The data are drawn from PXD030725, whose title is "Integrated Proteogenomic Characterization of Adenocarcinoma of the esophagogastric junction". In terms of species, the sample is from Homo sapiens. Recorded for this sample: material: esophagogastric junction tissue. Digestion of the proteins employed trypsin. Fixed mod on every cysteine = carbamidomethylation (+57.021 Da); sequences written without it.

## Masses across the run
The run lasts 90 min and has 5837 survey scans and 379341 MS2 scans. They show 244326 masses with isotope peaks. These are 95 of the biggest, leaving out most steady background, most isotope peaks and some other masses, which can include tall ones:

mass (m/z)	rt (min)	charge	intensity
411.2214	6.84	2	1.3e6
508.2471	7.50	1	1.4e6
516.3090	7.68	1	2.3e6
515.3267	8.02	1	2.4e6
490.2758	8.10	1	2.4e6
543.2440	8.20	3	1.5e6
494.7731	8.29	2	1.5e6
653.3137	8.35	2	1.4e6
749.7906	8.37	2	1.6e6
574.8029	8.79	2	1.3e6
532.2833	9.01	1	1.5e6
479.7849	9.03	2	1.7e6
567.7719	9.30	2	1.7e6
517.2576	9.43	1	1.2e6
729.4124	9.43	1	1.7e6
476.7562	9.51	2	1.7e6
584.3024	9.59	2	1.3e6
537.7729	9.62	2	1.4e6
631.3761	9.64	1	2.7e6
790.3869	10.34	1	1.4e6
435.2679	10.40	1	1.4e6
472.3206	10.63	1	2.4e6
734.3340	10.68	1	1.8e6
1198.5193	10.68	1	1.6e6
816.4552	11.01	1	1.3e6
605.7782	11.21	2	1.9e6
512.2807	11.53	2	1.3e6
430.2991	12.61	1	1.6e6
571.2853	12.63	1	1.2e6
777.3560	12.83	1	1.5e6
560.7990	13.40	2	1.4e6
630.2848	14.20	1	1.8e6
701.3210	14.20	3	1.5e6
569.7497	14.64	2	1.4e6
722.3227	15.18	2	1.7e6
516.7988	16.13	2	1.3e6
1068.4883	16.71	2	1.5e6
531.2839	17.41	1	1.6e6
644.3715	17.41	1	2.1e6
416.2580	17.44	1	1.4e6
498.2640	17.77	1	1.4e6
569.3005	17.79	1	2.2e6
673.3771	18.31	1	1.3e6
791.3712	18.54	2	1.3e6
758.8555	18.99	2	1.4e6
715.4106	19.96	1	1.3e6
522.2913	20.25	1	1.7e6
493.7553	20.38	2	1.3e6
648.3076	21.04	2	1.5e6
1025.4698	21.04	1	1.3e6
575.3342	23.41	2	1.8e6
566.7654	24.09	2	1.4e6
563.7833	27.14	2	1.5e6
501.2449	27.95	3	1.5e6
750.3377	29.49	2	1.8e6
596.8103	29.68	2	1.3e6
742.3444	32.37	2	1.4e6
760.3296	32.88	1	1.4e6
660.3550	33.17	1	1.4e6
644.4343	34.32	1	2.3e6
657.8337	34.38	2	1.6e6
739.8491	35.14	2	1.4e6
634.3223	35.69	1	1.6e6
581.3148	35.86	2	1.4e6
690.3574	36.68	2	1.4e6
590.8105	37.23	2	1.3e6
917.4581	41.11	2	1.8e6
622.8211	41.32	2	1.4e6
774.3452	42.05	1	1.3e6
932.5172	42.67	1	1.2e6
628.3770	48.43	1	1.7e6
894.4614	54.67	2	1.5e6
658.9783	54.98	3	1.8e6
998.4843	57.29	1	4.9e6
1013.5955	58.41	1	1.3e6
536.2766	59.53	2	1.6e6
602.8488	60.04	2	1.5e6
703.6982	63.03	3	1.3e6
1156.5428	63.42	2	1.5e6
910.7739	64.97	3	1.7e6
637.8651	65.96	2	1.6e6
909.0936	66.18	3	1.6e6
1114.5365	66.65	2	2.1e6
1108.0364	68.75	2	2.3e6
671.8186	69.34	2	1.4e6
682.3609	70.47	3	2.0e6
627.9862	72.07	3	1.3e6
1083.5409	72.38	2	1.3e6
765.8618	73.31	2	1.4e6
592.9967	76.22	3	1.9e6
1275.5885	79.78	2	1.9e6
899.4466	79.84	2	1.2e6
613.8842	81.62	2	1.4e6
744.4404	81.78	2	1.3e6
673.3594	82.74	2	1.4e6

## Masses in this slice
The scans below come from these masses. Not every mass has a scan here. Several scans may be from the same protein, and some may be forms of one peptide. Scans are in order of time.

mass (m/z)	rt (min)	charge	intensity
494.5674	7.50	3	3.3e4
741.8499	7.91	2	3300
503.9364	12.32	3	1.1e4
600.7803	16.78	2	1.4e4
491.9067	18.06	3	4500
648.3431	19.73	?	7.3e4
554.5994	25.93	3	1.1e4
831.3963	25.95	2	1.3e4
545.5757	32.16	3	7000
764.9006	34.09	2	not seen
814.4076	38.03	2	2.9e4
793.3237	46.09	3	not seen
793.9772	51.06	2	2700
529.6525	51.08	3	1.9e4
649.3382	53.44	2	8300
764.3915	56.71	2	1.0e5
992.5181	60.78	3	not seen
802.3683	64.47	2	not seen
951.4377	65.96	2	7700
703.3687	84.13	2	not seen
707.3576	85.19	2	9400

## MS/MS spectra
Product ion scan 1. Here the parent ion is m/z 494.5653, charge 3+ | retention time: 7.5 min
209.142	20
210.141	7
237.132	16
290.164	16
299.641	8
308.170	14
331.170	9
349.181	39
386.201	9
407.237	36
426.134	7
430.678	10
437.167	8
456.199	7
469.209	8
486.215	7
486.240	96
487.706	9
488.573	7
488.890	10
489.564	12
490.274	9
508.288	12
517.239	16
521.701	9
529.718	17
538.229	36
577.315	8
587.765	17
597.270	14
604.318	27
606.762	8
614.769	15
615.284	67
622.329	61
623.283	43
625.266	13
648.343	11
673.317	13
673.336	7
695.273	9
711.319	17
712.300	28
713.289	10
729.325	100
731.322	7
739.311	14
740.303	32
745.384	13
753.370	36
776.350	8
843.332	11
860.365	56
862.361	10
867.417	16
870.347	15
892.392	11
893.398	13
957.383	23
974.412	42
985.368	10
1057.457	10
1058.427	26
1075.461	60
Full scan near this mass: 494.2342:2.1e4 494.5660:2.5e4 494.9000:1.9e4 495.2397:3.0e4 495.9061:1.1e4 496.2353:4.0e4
Peak identities: 349.181 [y3+ +SSR]; 486.240 [y4+ +H]; 615.284 [y5+ +E]; 729.325 [y6+ +N]; 860.365 [y7+ +M]; 974.412 [y8+ +N]; 487.706 [y8++]; 1075.461 [y9+ +T]; 538.229 [y9++]; 587.765 [y10++ +V]; 623.283 [y11++ +A]; 237.132 [b2+ +HV]; 308.170 [b3+ +A]; 407.237 [b4+ +V]; 508.288 [b5+ +T]; 622.329 [b6+ +N]; 753.370 [b7+ +M]; 867.417 [b8+ +N]; 331.170 [y3-H2O+]; 469.209 [y4-NH3+]; 597.270 [y5-H2O+]; 711.319 [y6-H2O+]; 712.300 [y6-NH3+]; 843.332 [y7-NH3+]; 957.383 [y8-NH3+]; 1057.457 [y9-H2O+]; 1058.427 [y9-NH3+]; 529.718 [y9-NH3++]; 614.769 [y11-NH3++]; 290.164 [b3-H2O+]; 490.274 [b5-H2O+]; 604.318 [b6-H2O+]; 209.142 [a2+]; 488.890 [parent-NH3+++]; 386.201 [internal AVTN]
Candidate: HVAVTNMNEHSSR
Posterior probability: 0.99
Protein: Kinesin-1 heavy chain (KIF5B, P33176) (or a close relative)

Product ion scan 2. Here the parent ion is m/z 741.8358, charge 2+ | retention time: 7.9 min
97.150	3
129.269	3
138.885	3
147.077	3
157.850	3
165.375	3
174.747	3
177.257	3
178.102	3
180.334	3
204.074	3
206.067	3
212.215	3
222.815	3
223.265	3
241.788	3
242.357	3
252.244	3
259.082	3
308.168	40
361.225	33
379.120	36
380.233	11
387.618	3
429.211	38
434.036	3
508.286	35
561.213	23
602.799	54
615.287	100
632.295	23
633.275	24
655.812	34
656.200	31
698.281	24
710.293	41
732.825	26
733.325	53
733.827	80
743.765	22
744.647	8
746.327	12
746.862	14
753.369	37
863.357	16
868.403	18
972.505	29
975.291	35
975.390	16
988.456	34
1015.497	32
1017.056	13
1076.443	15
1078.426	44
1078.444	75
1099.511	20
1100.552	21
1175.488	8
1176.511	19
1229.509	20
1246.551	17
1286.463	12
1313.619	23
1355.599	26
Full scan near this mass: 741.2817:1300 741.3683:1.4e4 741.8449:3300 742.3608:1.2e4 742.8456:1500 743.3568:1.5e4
Relative to scan 1, this peptide measures about 0.98 Da heavier. The peaks in common include that scan's b3+, b5+, b7+ and y5+. Moved by the same mass: scan 1's b8+ to 868.403, y8+ to 975.390, y9+ to 1076.443.
Peak identities: 615.287 [y5+]; 975.390 [y8+ +NMN[Deamidated]]; 1076.443 [y9+ +T]; 1175.488 [y10+ +V]; 1246.551 [y11+ +A]; 308.168 [b3+ +HVA]; 508.286 [b5+ +VT]; 753.369 [b7+ +NM]; 868.403 [b8+ +N[Deamidated]]; 1229.509 [y11-NH3+]; 732.825 [parent-H2O++]; 733.325 [parent-NH3++]; 733.827 [parent-NH3++ iso1]
Candidate: HVAVTNMN[Deamidated]EHSSR
Posterior probability: 0.95
Protein: Kinesin-1 heavy chain (KIF5B, P33176) (or a close relative)

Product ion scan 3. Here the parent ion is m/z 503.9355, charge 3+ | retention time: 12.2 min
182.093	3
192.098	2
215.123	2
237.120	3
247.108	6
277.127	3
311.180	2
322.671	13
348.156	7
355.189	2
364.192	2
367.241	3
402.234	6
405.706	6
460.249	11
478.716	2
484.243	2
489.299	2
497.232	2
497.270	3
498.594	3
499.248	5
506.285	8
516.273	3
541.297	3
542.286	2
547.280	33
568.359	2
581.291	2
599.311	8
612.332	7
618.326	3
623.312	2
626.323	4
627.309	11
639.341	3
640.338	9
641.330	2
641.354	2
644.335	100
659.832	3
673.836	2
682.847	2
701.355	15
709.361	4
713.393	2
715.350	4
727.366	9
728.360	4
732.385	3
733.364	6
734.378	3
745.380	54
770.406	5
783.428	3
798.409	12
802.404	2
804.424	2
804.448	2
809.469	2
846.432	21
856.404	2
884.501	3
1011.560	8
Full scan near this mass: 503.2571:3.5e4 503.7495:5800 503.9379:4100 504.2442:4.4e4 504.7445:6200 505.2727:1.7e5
Peak identities: no ion series assigned
Candidate: unidentified

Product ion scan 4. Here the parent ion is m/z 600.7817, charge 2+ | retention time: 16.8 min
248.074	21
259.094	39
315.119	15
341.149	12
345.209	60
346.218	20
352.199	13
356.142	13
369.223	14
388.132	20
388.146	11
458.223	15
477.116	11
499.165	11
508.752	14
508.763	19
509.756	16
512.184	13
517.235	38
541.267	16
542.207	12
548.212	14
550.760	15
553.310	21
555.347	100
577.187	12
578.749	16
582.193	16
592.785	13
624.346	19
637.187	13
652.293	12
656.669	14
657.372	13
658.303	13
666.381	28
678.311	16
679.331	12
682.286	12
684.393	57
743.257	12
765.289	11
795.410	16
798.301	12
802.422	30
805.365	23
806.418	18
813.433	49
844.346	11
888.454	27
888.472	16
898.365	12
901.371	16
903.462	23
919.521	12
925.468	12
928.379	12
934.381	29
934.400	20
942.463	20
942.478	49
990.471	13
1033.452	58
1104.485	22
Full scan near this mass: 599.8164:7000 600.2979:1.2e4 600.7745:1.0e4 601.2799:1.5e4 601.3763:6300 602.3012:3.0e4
Peak identities: 345.209 [y3+ +PTK]; 555.347 [y5+ +PL]; 684.393 [y6+ +E]; 813.433 [y7+ +E]; 942.478 [y8+ +E]; 259.094 [b2+ +EE]; 388.132 [b3+ +E]; 666.381 [y6-H2O+]; 795.410 [y7-H2O+]; 925.468 [y8-NH3+]; 499.165 [b4-H2O+]; 356.142 [internal EEP]
Candidate: EEEEEPLPTK
Posterior probability: 0.99
Protein: Anthrax toxin receptor 2 (ANTXR2, P58335)

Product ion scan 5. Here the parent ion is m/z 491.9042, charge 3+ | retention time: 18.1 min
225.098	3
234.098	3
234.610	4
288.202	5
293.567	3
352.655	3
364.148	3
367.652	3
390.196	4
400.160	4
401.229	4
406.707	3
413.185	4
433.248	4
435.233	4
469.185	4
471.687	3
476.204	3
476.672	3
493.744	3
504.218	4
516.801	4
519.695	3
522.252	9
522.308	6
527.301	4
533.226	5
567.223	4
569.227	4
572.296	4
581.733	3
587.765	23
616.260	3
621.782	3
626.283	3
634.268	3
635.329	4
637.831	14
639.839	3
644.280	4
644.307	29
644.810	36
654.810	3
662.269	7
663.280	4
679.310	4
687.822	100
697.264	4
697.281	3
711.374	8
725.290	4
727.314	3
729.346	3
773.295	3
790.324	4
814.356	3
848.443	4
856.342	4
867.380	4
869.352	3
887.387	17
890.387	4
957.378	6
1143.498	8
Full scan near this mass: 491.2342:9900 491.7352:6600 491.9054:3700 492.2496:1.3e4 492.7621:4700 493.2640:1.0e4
Peak identities: 476.204 [y4+]; 533.226 [y5+ +G]; 662.269 [y6+ +E]; 790.324 [y7+ +Q]; 887.387 [y8+ +P]; 522.252 [y9++ +R]; 587.765 [y10++ +M]; 644.307 [y11++ +L]; 687.822 [y12++ +S]; 621.782 [b11++]; 773.295 [y7-NH3+]; 869.352 [y8-H2O+]; 679.310 [y12-NH3++]; 401.229 [internal LMR]; 644.810 [y11++ iso1]
Candidate: VSLMRPQEGDEGR
Posterior probability: 0.99
Protein: a variant or close relative of Anthrax toxin receptor 2 (ANTXR2, P58335)

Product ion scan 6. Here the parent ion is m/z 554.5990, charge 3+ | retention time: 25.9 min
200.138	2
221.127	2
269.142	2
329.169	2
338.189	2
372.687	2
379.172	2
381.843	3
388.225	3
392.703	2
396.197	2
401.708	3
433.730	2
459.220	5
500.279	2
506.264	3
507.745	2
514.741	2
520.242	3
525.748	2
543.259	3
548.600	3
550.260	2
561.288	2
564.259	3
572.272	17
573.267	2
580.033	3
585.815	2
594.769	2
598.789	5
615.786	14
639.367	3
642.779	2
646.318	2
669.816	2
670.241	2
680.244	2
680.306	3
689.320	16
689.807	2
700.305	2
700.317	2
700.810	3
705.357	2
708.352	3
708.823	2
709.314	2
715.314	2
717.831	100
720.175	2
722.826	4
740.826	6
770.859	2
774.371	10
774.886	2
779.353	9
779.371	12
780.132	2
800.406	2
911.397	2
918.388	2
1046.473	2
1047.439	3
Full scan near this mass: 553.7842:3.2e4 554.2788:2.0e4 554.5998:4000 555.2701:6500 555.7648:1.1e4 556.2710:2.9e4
Peak identities: 388.225 [y3+ +NVR]; 646.318 [y5+ +EE]; 401.708 [y6++ +R]; 459.220 [y7++ +D]; 1046.473 [y8+ +E]; 572.272 [y9++ +P]; 615.786 [y10++ +S]; 689.320 [y11++ +F]; 717.831 [y12++ +G]; 774.371 [y13++ +L]; 573.267 [b10++]; 392.703 [y6-H2O++]; 514.741 [y8-H2O++]; 680.306 [y11-H2O++]; 708.823 [y12-H2O++]; 709.314 [y12-NH3++]; 564.259 [b10-H2O++]; 200.138 [a2+]; 548.600 [parent-H2O+++]
Candidate: NLGFSPEDREENVR
Posterior probability: 0.99
Protein: Bifunctional 3'-phosphoadenosine 5'-phosphosulfate synthase 1 (PAPSS1, O43252)

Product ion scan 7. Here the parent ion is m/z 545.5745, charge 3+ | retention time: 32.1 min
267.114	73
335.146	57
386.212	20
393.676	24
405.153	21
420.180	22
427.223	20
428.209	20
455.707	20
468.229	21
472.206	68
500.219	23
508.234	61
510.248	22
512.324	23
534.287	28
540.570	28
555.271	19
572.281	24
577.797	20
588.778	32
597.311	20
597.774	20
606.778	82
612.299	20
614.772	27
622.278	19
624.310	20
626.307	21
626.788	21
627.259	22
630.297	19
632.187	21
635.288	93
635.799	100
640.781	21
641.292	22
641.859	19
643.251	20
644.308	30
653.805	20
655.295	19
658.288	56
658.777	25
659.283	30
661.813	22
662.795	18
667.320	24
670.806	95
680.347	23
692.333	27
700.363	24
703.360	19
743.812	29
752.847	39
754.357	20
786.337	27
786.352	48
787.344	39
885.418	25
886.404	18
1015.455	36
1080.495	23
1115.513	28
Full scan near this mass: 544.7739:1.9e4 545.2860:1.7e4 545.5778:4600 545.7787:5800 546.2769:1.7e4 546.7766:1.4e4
Peak identities: 335.146 [y2+ +CR]; 472.206 [y3+ +H]; 658.288 [y4+ +W]; 786.352 [y5+ +Q]; 393.676 [y5++]; 885.418 [y6+ +V]; 1115.513 [y8+ +TE]; 606.778 [y9++ +P]; 635.288 [y10++ +G]; 670.806 [y11++ +A]; 597.774 [y9-H2O++]; 626.788 [y10-NH3++]; 661.813 [y11-H2O++]; 405.153 [b4-H2O+]; 267.114 [a2+]; 555.271 [internal PTEVQ]
Candidate: MYAGPTEVQWHCR
Posterior probability: 0.99
Protein: Bifunctional 3'-phosphoadenosine 5'-phosphosulfate synthase 1 (PAPSS1, O43252)

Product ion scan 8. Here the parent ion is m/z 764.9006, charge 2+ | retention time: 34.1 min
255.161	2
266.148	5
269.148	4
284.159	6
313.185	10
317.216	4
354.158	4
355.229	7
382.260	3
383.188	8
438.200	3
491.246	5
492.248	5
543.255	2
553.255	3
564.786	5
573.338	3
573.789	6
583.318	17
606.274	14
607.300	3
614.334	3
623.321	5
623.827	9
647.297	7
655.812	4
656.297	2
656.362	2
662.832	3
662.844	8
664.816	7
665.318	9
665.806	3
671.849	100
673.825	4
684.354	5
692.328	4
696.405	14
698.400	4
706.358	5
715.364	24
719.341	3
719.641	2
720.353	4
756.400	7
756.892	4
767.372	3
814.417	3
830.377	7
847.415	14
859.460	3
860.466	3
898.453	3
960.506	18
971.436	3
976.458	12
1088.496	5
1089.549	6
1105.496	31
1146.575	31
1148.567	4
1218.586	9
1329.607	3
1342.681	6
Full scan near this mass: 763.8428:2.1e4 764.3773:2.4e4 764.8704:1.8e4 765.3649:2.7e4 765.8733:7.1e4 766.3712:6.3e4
Peak identities: 317.216 [y3+ +GLK]; 583.318 [y5+ +HE]; 696.405 [y6+ +I]; 859.460 [y7+ +Y]; 960.506 [y8+ +T]; 1089.549 [y9+ +E]; 1146.575 [y10+ +G]; 573.789 [y10++]; 623.321 [y11++ +V]; 1342.681 [y12+ +P]; 671.849 [y12++]; 715.364 [y13++ +S]; 284.159 [b3+ +VSP]; 564.786 [y10-H2O++]; 662.844 [y12-H2O++]; 706.358 [y13-H2O++]; 266.148 [b3-H2O+]; 383.188 [internal PVGE]; 543.255 [internal YIHE]; 647.297 [internal PVGETY]; 860.466 [y7+ iso1]
Candidate: VSPVGETYIHEGLK
Posterior probability: 0.99
Protein: Anthrax toxin receptor 2 (ANTXR2, P58335)
Probably co-isolated: IAQLEEQLDNETK (2+), giving 313.185 [b3+]; 491.246 [y4+]; 684.354 [b6+]; 847.415 [y7+]; 976.458 [y8+]; 1105.496 [y9+]

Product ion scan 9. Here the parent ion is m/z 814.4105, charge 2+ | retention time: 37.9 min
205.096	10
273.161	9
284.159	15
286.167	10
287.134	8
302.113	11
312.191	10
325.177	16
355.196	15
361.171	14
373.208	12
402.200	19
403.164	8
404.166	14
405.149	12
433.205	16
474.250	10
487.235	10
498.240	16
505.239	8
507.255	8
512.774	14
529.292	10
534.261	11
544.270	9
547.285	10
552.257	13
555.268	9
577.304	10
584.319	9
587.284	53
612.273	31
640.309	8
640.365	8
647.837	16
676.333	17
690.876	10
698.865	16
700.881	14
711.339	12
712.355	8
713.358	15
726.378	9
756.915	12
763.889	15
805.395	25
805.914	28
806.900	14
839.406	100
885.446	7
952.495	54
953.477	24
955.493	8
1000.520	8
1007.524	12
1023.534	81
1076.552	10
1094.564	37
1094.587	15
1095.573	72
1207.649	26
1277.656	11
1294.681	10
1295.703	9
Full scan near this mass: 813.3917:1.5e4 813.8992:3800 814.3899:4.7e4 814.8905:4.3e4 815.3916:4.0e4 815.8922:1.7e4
Peak identities: 498.240 [y4+]; 555.268 [y5+ +G]; 612.273 [y6+ +G]; 711.339 [y7+ +V]; 839.406 [y8+ +Q]; 952.495 [y9+ +L]; 1023.534 [y10+ +A]; 1094.564 [y11+ +A]; 1207.649 [y12+ +L]; 1294.681 [y13+ +S]; 647.837 [y13++]; 763.889 [y15++ +MT]; 534.261 [b5+]; 676.333 [b7+ +AA]; 287.134 [y2-NH3+]; 1076.552 [y11-H2O+]; 1277.656 [y13-NH3+]; 403.164 [b4-H2O+]; 587.284 [b6-H2O+]; 805.395 [parent-H2O++]; 805.914 [parent-NH3++]; 373.208 [internal TSLA]
Candidate: TMTSLAALQVGGHGER
Posterior probability: 0.99
Protein: Diacylglycerol kinase zeta (DGKZ, Q13574)

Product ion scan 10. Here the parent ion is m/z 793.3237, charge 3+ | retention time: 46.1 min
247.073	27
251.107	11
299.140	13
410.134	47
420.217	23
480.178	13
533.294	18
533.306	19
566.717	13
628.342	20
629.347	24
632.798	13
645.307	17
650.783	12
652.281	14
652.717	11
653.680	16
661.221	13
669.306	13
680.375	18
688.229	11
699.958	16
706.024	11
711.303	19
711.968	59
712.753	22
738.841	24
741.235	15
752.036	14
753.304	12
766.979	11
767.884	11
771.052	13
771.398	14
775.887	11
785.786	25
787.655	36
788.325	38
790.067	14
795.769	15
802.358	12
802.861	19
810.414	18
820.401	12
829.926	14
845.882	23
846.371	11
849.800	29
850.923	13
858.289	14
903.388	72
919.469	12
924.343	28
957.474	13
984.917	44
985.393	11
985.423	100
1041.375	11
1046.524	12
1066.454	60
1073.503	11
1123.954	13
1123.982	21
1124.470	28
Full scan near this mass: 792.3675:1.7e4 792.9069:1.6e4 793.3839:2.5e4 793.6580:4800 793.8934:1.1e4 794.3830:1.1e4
Peak identities: 420.217 [y4+]; 533.306 [y5+ +I]; 680.375 [y6+ +F]; 669.306 [y11++]; 802.358 [y13++ +EH]; 845.882 [y14++ +S]; 903.388 [y15++ +D]; 984.917 [y16++ +Y]; 1066.454 [y17++ +Y]; 711.303 [y17+++]; 1123.954 [y18++ +D]; 247.073 [b2+ +MD]; 410.134 [b3+ +Y]; 688.229 [b5+ +YD]; 1041.375 [b8+ +SEH]; 849.800 [b13++]; 787.655 [parent-NH3+++]; 802.861 [y13++ iso1]; 985.423 [y16++ iso1]
Candidate: MDYYDSEHHEDFEFISGTR
Posterior probability: 0.99
Protein: Bifunctional 3'-phosphoadenosine 5'-phosphosulfate synthase 1 (PAPSS1, O43252)

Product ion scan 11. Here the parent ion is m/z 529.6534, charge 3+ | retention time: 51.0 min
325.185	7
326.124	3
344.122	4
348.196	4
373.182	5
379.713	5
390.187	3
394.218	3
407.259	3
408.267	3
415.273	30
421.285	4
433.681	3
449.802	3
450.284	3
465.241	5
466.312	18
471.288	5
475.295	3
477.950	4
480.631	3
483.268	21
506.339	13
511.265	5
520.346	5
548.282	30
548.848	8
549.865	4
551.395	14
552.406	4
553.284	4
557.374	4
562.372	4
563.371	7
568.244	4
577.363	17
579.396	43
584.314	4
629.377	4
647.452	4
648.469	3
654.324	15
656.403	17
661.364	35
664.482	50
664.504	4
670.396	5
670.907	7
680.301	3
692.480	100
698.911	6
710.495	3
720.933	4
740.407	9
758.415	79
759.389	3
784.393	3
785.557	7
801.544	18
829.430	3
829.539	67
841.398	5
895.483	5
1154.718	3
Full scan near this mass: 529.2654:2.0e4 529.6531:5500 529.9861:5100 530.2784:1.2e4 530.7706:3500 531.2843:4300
Peak identities: 548.282 [y5+]; 661.364 [y6+ +L]; 758.415 [y7+ +P]; 379.713 [y7++]; 895.483 [y8+ +H]; 466.312 [b4+]; 579.396 [b5+ +L]; 692.480 [b6+ +L]; 829.539 [b7+ +H]; 415.273 [b7++]; 520.346 [b9++ +PL]; 548.848 [b10++ +G]; 577.363 [b11++ +G]; 670.396 [b12++ +W]; 720.933 [b13++ +T]; 740.407 [y7-H2O+]; 562.372 [b5-NH3+]; 664.482 [a6+]; 801.544 [a7+]; 325.185 [internal PLGG]; 511.265 [internal PLGGW]
Candidate: RPVLLLHPLGGWTK
Posterior probability: 0.99
Protein: Bifunctional 3'-phosphoadenosine 5'-phosphosulfate synthase 1 (PAPSS1, O43252)

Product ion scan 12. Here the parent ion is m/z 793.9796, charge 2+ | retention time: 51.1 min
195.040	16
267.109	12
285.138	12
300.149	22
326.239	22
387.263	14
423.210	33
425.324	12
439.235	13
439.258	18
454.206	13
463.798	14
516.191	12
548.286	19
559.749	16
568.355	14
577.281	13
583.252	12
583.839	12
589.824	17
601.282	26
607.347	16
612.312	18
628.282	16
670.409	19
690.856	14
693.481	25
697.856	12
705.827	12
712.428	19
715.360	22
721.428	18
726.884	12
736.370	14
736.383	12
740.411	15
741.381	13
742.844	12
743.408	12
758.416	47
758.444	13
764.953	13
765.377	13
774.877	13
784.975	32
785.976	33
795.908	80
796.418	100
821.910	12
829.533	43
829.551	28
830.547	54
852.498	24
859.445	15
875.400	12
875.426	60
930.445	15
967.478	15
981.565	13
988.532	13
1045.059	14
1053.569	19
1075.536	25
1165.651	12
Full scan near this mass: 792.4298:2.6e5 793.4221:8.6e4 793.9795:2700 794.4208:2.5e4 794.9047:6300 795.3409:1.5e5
The same neutral mass as scan 11, in a different charge state and at about the same time. The peaks in common include that scan's b7+, b12++, y5+ and y7+.
Peak identities: 548.286 [y5+]; 758.416 [y7+ +PL]; 829.533 [b7+]; 463.798 [b8++ +P]; 670.409 [b12++]; 740.411 [y7-H2O+]; 741.381 [y7-NH3+]; 439.235 [y8-H2O++]; 568.355 [b11-H2O++]; 784.975 [parent-H2O++]
Candidate: RPVLLLHPLGGWTK
Posterior probability: 0.90
Protein: Bifunctional 3'-phosphoadenosine 5'-phosphosulfate synthase 1 (PAPSS1, O43252)

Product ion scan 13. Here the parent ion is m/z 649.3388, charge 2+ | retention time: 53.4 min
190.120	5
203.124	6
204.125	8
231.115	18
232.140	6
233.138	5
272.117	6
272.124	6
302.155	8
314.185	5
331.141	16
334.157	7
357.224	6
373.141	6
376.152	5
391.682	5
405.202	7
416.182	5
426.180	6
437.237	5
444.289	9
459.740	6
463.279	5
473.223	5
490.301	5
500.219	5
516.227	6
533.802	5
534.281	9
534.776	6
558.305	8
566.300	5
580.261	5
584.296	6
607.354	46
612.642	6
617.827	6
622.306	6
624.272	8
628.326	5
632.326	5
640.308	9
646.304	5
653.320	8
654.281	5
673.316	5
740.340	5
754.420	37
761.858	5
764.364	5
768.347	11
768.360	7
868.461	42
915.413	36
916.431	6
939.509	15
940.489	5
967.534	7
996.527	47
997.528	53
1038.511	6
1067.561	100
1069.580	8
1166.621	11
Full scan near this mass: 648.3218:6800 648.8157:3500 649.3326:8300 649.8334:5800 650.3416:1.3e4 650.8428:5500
Peak identities: 232.140 [y2+ +GR]; 444.289 [y4+ +IV]; 607.354 [y5+ +Y]; 754.420 [y6+ +F]; 868.461 [y7+ +N]; 939.509 [y8+ +A]; 996.527 [y9+ +G]; 1067.561 [y10+ +A]; 534.281 [y10++]; 1166.621 [y11+ +V]; 231.115 [b2+ +MV]; 302.155 [b3+ +A]; 314.185 [y3-NH3+]; 673.316 [b7-H2O+]; 203.124 [a2+]; 997.528 [y9+ iso1]
Candidate: MVAGANFYIVGR
Posterior probability: 0.99
Protein: Bifunctional 3'-phosphoadenosine 5'-phosphosulfate synthase 1 (PAPSS1, O43252)
Probably co-isolated: AEALFDFTGNSK (2+), giving 272.124 [b3+]; 653.320 [y6+]; 768.347 [y7+]; 915.413 [y8+]

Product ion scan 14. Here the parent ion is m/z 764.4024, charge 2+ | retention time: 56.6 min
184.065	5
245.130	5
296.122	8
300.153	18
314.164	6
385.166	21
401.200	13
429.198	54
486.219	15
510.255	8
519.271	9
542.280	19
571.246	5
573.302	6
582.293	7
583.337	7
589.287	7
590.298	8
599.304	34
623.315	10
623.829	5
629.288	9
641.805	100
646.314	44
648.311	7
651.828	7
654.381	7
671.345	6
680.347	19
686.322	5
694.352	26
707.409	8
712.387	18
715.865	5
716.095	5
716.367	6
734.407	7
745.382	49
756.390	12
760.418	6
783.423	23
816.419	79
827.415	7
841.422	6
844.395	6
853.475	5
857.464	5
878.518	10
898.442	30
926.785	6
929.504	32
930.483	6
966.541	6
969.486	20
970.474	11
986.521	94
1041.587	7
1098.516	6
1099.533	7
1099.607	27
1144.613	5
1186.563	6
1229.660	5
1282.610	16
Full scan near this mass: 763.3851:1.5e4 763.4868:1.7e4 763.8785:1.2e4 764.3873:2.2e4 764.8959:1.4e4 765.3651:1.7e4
Peak identities: 589.287 [y5+]; 646.314 [y6+ +G]; 745.382 [y7+ +V]; 816.419 [y8+ +A]; 929.504 [y9+ +I]; 986.521 [y10+ +G]; 1099.607 [y11+ +I]; 300.153 [b3+ +DLA]; 429.198 [b4+ +E]; 542.280 [b5+ +I]; 599.304 [b6+ +G]; 712.387 [b7+ +I]; 783.423 [b8+ +A]; 1282.610 [b13+]; 629.288 [y6-NH3+]; 401.200 [a4+]
Candidate: DLAEIGIAVGNNDVK
Posterior probability: 0.99
Protein: Kinesin-1 heavy chain (KIF5B, P33176)

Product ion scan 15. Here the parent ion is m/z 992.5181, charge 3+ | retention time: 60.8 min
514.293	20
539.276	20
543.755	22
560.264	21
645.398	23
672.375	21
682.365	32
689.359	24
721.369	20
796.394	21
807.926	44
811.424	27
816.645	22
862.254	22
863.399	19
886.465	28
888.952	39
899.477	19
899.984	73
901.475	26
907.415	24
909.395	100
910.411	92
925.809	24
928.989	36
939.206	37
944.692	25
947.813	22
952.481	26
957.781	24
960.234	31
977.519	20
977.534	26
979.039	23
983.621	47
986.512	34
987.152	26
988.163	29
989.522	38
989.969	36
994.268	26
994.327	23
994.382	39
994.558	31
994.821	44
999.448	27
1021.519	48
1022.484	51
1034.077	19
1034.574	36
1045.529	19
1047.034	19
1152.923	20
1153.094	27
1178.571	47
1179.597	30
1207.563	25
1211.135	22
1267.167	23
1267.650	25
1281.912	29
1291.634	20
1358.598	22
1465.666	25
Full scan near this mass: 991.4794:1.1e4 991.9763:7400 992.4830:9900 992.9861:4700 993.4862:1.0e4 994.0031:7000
Peak identities: 909.395 [y8+]; 1022.484 [y9+ +I]; 1178.571 [y11+ +GV]; 1291.634 [y12+ +I]; 1045.529 [y20++]; 925.809 [y26+++]; 886.465 [b8+]; 721.369 [b13++]; 899.477 [b17++]; 977.534 [b19++ +GV]; 1034.077 [b20++ +I]; 928.989 [y18-H2O++]; 986.512 [parent-H2O+++]; 1034.574 [b20++ iso1]
Candidate: TVDKDITLTNDKPATAIGVIGNFTDAER
Posterior probability: 0.60
Close rivals: something unlisted (0.40)
Protein: Kinesin-1 heavy chain (KIF5B, P33176), if the peptide is right

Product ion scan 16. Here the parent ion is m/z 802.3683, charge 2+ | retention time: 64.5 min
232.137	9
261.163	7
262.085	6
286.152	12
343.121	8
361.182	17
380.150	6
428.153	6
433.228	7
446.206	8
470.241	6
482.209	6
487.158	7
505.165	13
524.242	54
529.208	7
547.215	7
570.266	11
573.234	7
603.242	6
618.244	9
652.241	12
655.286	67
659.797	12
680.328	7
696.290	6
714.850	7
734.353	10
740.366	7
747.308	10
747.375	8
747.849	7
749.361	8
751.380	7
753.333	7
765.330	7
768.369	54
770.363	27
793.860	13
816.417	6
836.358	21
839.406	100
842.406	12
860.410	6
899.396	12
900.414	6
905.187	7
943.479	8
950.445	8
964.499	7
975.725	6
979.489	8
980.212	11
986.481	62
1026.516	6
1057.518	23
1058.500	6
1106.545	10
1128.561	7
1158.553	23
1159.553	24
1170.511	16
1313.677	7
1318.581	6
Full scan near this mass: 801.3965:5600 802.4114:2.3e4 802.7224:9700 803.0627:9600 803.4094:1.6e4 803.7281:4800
Peak identities: 232.137 [y2+ +GR]; 361.182 [y3+ +E]; 524.242 [y4+ +Y]; 655.286 [y5+ +M]; 768.369 [y6+ +L]; 839.406 [y7+ +A]; 986.481 [y8+ +F]; 1057.518 [y9+ +A]; 1158.553 [y10+ +T]; 1318.581 [y11+ +C]; 659.797 [y11++]; 547.215 [b5+]; 618.244 [b6+ +A]; 765.330 [b7+ +F]; 836.358 [b8+ +A]; 428.153 [b4-H2O+]; 529.208 [b5-H2O+]; 747.308 [b7-H2O+]; 793.860 [parent-NH3++]; 262.085 [internal CT]; 1159.553 [y10+ iso1]
Candidate: LDGCTAFALMYEGR
Posterior probability: 0.99
Protein: Bifunctional 3'-phosphoadenosine 5'-phosphosulfate synthase 1 (PAPSS1, O43252)

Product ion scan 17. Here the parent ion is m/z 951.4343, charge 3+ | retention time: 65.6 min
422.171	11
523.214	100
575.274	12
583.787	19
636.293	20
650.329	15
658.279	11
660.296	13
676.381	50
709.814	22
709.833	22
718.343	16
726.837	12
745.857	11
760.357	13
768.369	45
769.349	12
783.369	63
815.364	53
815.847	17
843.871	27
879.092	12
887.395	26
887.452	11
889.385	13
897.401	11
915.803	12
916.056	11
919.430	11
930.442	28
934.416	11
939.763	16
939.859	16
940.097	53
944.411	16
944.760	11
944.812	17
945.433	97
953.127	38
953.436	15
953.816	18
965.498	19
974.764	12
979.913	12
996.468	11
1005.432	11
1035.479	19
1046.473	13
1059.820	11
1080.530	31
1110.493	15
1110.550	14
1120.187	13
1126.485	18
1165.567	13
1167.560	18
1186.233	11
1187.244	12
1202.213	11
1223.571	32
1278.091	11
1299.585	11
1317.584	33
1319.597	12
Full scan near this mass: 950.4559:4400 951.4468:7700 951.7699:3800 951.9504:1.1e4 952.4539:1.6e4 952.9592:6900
Peak identities: 422.171 [y3+ +CDK]; 523.214 [y4+ +T]; 636.293 [y5+ +L]; 783.369 [y6+ +F]; 930.442 [y7+ +F]; 1317.584 [y11+]; 709.814 [y12++ +T]; 815.364 [y14++ +PN]; 843.871 [y15++ +G]; 887.395 [y16++ +S]; 944.411 [y17++ +N]; 979.913 [y18++ +A]; 676.381 [b7+]; 965.498 [b10+ +SMA]; 583.787 [b12++ +NS]; 1223.571 [b13+ +G]; 768.369 [b16++ +PNT]; 1035.479 [b21++]; 1165.567 [b23++ +FL]; 1299.585 [y11-H2O+]; 575.274 [b12-NH3++]; 889.385 [b19-NH3++]; 953.436 [b20-NH3++]; 945.433 [parent-H2O+++]
Candidate: HTGPGLLSMANSGPNTN[Deamidated]GSQFFLTCDK
Posterior probability: 0.90
Close rivals: HTGPGLLSMANSGPNTNGSQ[Deamidated]FFLTCDK (0.05)
The site of the modification is ambiguous.
Protein: Peptidyl-prolyl cis-trans isomerase E (PPIE, Q9UNP9)

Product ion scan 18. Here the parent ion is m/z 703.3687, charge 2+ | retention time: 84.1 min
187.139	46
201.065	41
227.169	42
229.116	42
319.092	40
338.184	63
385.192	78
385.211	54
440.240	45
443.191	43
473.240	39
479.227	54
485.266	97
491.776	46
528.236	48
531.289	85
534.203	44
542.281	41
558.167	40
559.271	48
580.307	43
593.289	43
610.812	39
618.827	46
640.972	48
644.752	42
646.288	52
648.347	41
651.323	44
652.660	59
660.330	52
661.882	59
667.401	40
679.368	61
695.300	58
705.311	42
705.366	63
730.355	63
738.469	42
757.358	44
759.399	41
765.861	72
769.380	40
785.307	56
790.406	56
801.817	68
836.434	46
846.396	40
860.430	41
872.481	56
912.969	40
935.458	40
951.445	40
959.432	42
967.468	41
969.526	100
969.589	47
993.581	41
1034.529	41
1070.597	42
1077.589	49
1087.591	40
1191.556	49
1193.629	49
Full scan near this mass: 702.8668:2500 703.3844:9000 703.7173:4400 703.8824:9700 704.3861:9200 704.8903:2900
Peak identities: no ion series assigned
Candidate: unassigned

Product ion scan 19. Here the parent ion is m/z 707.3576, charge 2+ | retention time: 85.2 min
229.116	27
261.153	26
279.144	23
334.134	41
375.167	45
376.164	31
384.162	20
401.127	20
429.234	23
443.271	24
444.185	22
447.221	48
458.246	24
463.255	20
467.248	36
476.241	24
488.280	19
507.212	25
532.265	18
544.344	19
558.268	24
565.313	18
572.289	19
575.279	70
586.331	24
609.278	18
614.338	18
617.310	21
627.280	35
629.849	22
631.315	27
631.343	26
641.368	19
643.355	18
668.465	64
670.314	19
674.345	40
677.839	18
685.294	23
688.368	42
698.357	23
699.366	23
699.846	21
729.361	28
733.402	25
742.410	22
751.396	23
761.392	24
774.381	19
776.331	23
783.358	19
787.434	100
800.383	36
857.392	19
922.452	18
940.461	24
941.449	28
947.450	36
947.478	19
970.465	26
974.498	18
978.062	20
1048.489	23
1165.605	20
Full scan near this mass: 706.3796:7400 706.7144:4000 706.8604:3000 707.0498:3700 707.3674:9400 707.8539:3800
Peak identities: 467.248 [y4+]; 627.280 [y5+ +C]; 447.221 [b4+]; 575.279 [b6+ +AG]; 688.368 [b7+ +L]; 787.434 [b8+ +V]; 947.478 [b9+ +C]; 609.278 [y5-H2O+]; 698.357 [parent-H2O++]; 375.167 [internal CIT]
Candidate: LFADAGLVCITSF
Posterior probability: 0.75
Close rivals: something unlisted (0.25)
Protein: Bifunctional 3'-phosphoadenosine 5'-phosphosulfate synthase 1 (PAPSS1, O43252) (or a close relative), if the peptide is right

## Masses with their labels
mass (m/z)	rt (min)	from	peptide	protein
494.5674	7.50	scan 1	HVAVTNMNEHSSR	KIF5B (or a close relative)
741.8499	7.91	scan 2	HVAVTNMN[Deamidated]EHSSR	KIF5B (or a close relative)
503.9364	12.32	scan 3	unlabelled	-
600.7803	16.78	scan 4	EEEEEPLPTK	ANTXR2
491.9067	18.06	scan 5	VSLMRPQEGDEGR	a variant or close relative of ANTXR2
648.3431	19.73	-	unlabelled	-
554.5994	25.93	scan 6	NLGFSPEDREENVR	PAPSS1
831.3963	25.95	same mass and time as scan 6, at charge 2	NLGFSPEDREENVR	PAPSS1
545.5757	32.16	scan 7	MYAGPTEVQWHCR	PAPSS1
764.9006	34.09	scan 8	VSPVGETYIHEGLK	ANTXR2
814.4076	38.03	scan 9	TMTSLAALQVGGHGER	DGKZ
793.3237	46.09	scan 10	MDYYDSEHHEDFEFISGTR	PAPSS1
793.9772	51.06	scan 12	RPVLLLHPLGGWTK	PAPSS1
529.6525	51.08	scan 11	RPVLLLHPLGGWTK	PAPSS1
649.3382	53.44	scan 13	MVAGANFYIVGR	PAPSS1
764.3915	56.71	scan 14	DLAEIGIAVGNNDVK	KIF5B
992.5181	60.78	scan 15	TVDKDITLTNDKPATAIGVIGNFTDAER (uncertain)	KIF5B, if the peptide is right
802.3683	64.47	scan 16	LDGCTAFALMYEGR	PAPSS1
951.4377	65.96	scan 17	HTGPGLLSMANSGPNTN[Deamidated]GSQFFLTCDK (site uncertain)	PPIE
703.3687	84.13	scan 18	unlabelled	-
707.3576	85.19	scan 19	LFADAGLVCITSF (uncertain)	PAPSS1 (or a close relative), if the peptide is right

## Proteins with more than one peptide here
- Scans 1, 2 and 14: 2 peptides of Kinesin-1 heavy chain (KIF5B, P33176). These scans cover residues 191-203 and 561-575 of its 963 residues. 1 of the peptides could also come from a close relative. Scan 15 may belong here too.
- Scans 4, 5 and 8: 3 peptides of Anthrax toxin receptor 2 (ANTXR2, P58335) or of its close relatives.
- Scans 6, 7, 10, 11, 12, 13 and 16: 6 peptides of Bifunctional 3'-phosphoadenosine 5'-phosphosulfate synthase 1 (PAPSS1, O43252). These scans cover residues 98-111, 320-333, 446-459, 496-508, 511-522 and 572-590 of its 624 residues. Scan 19 may belong here too.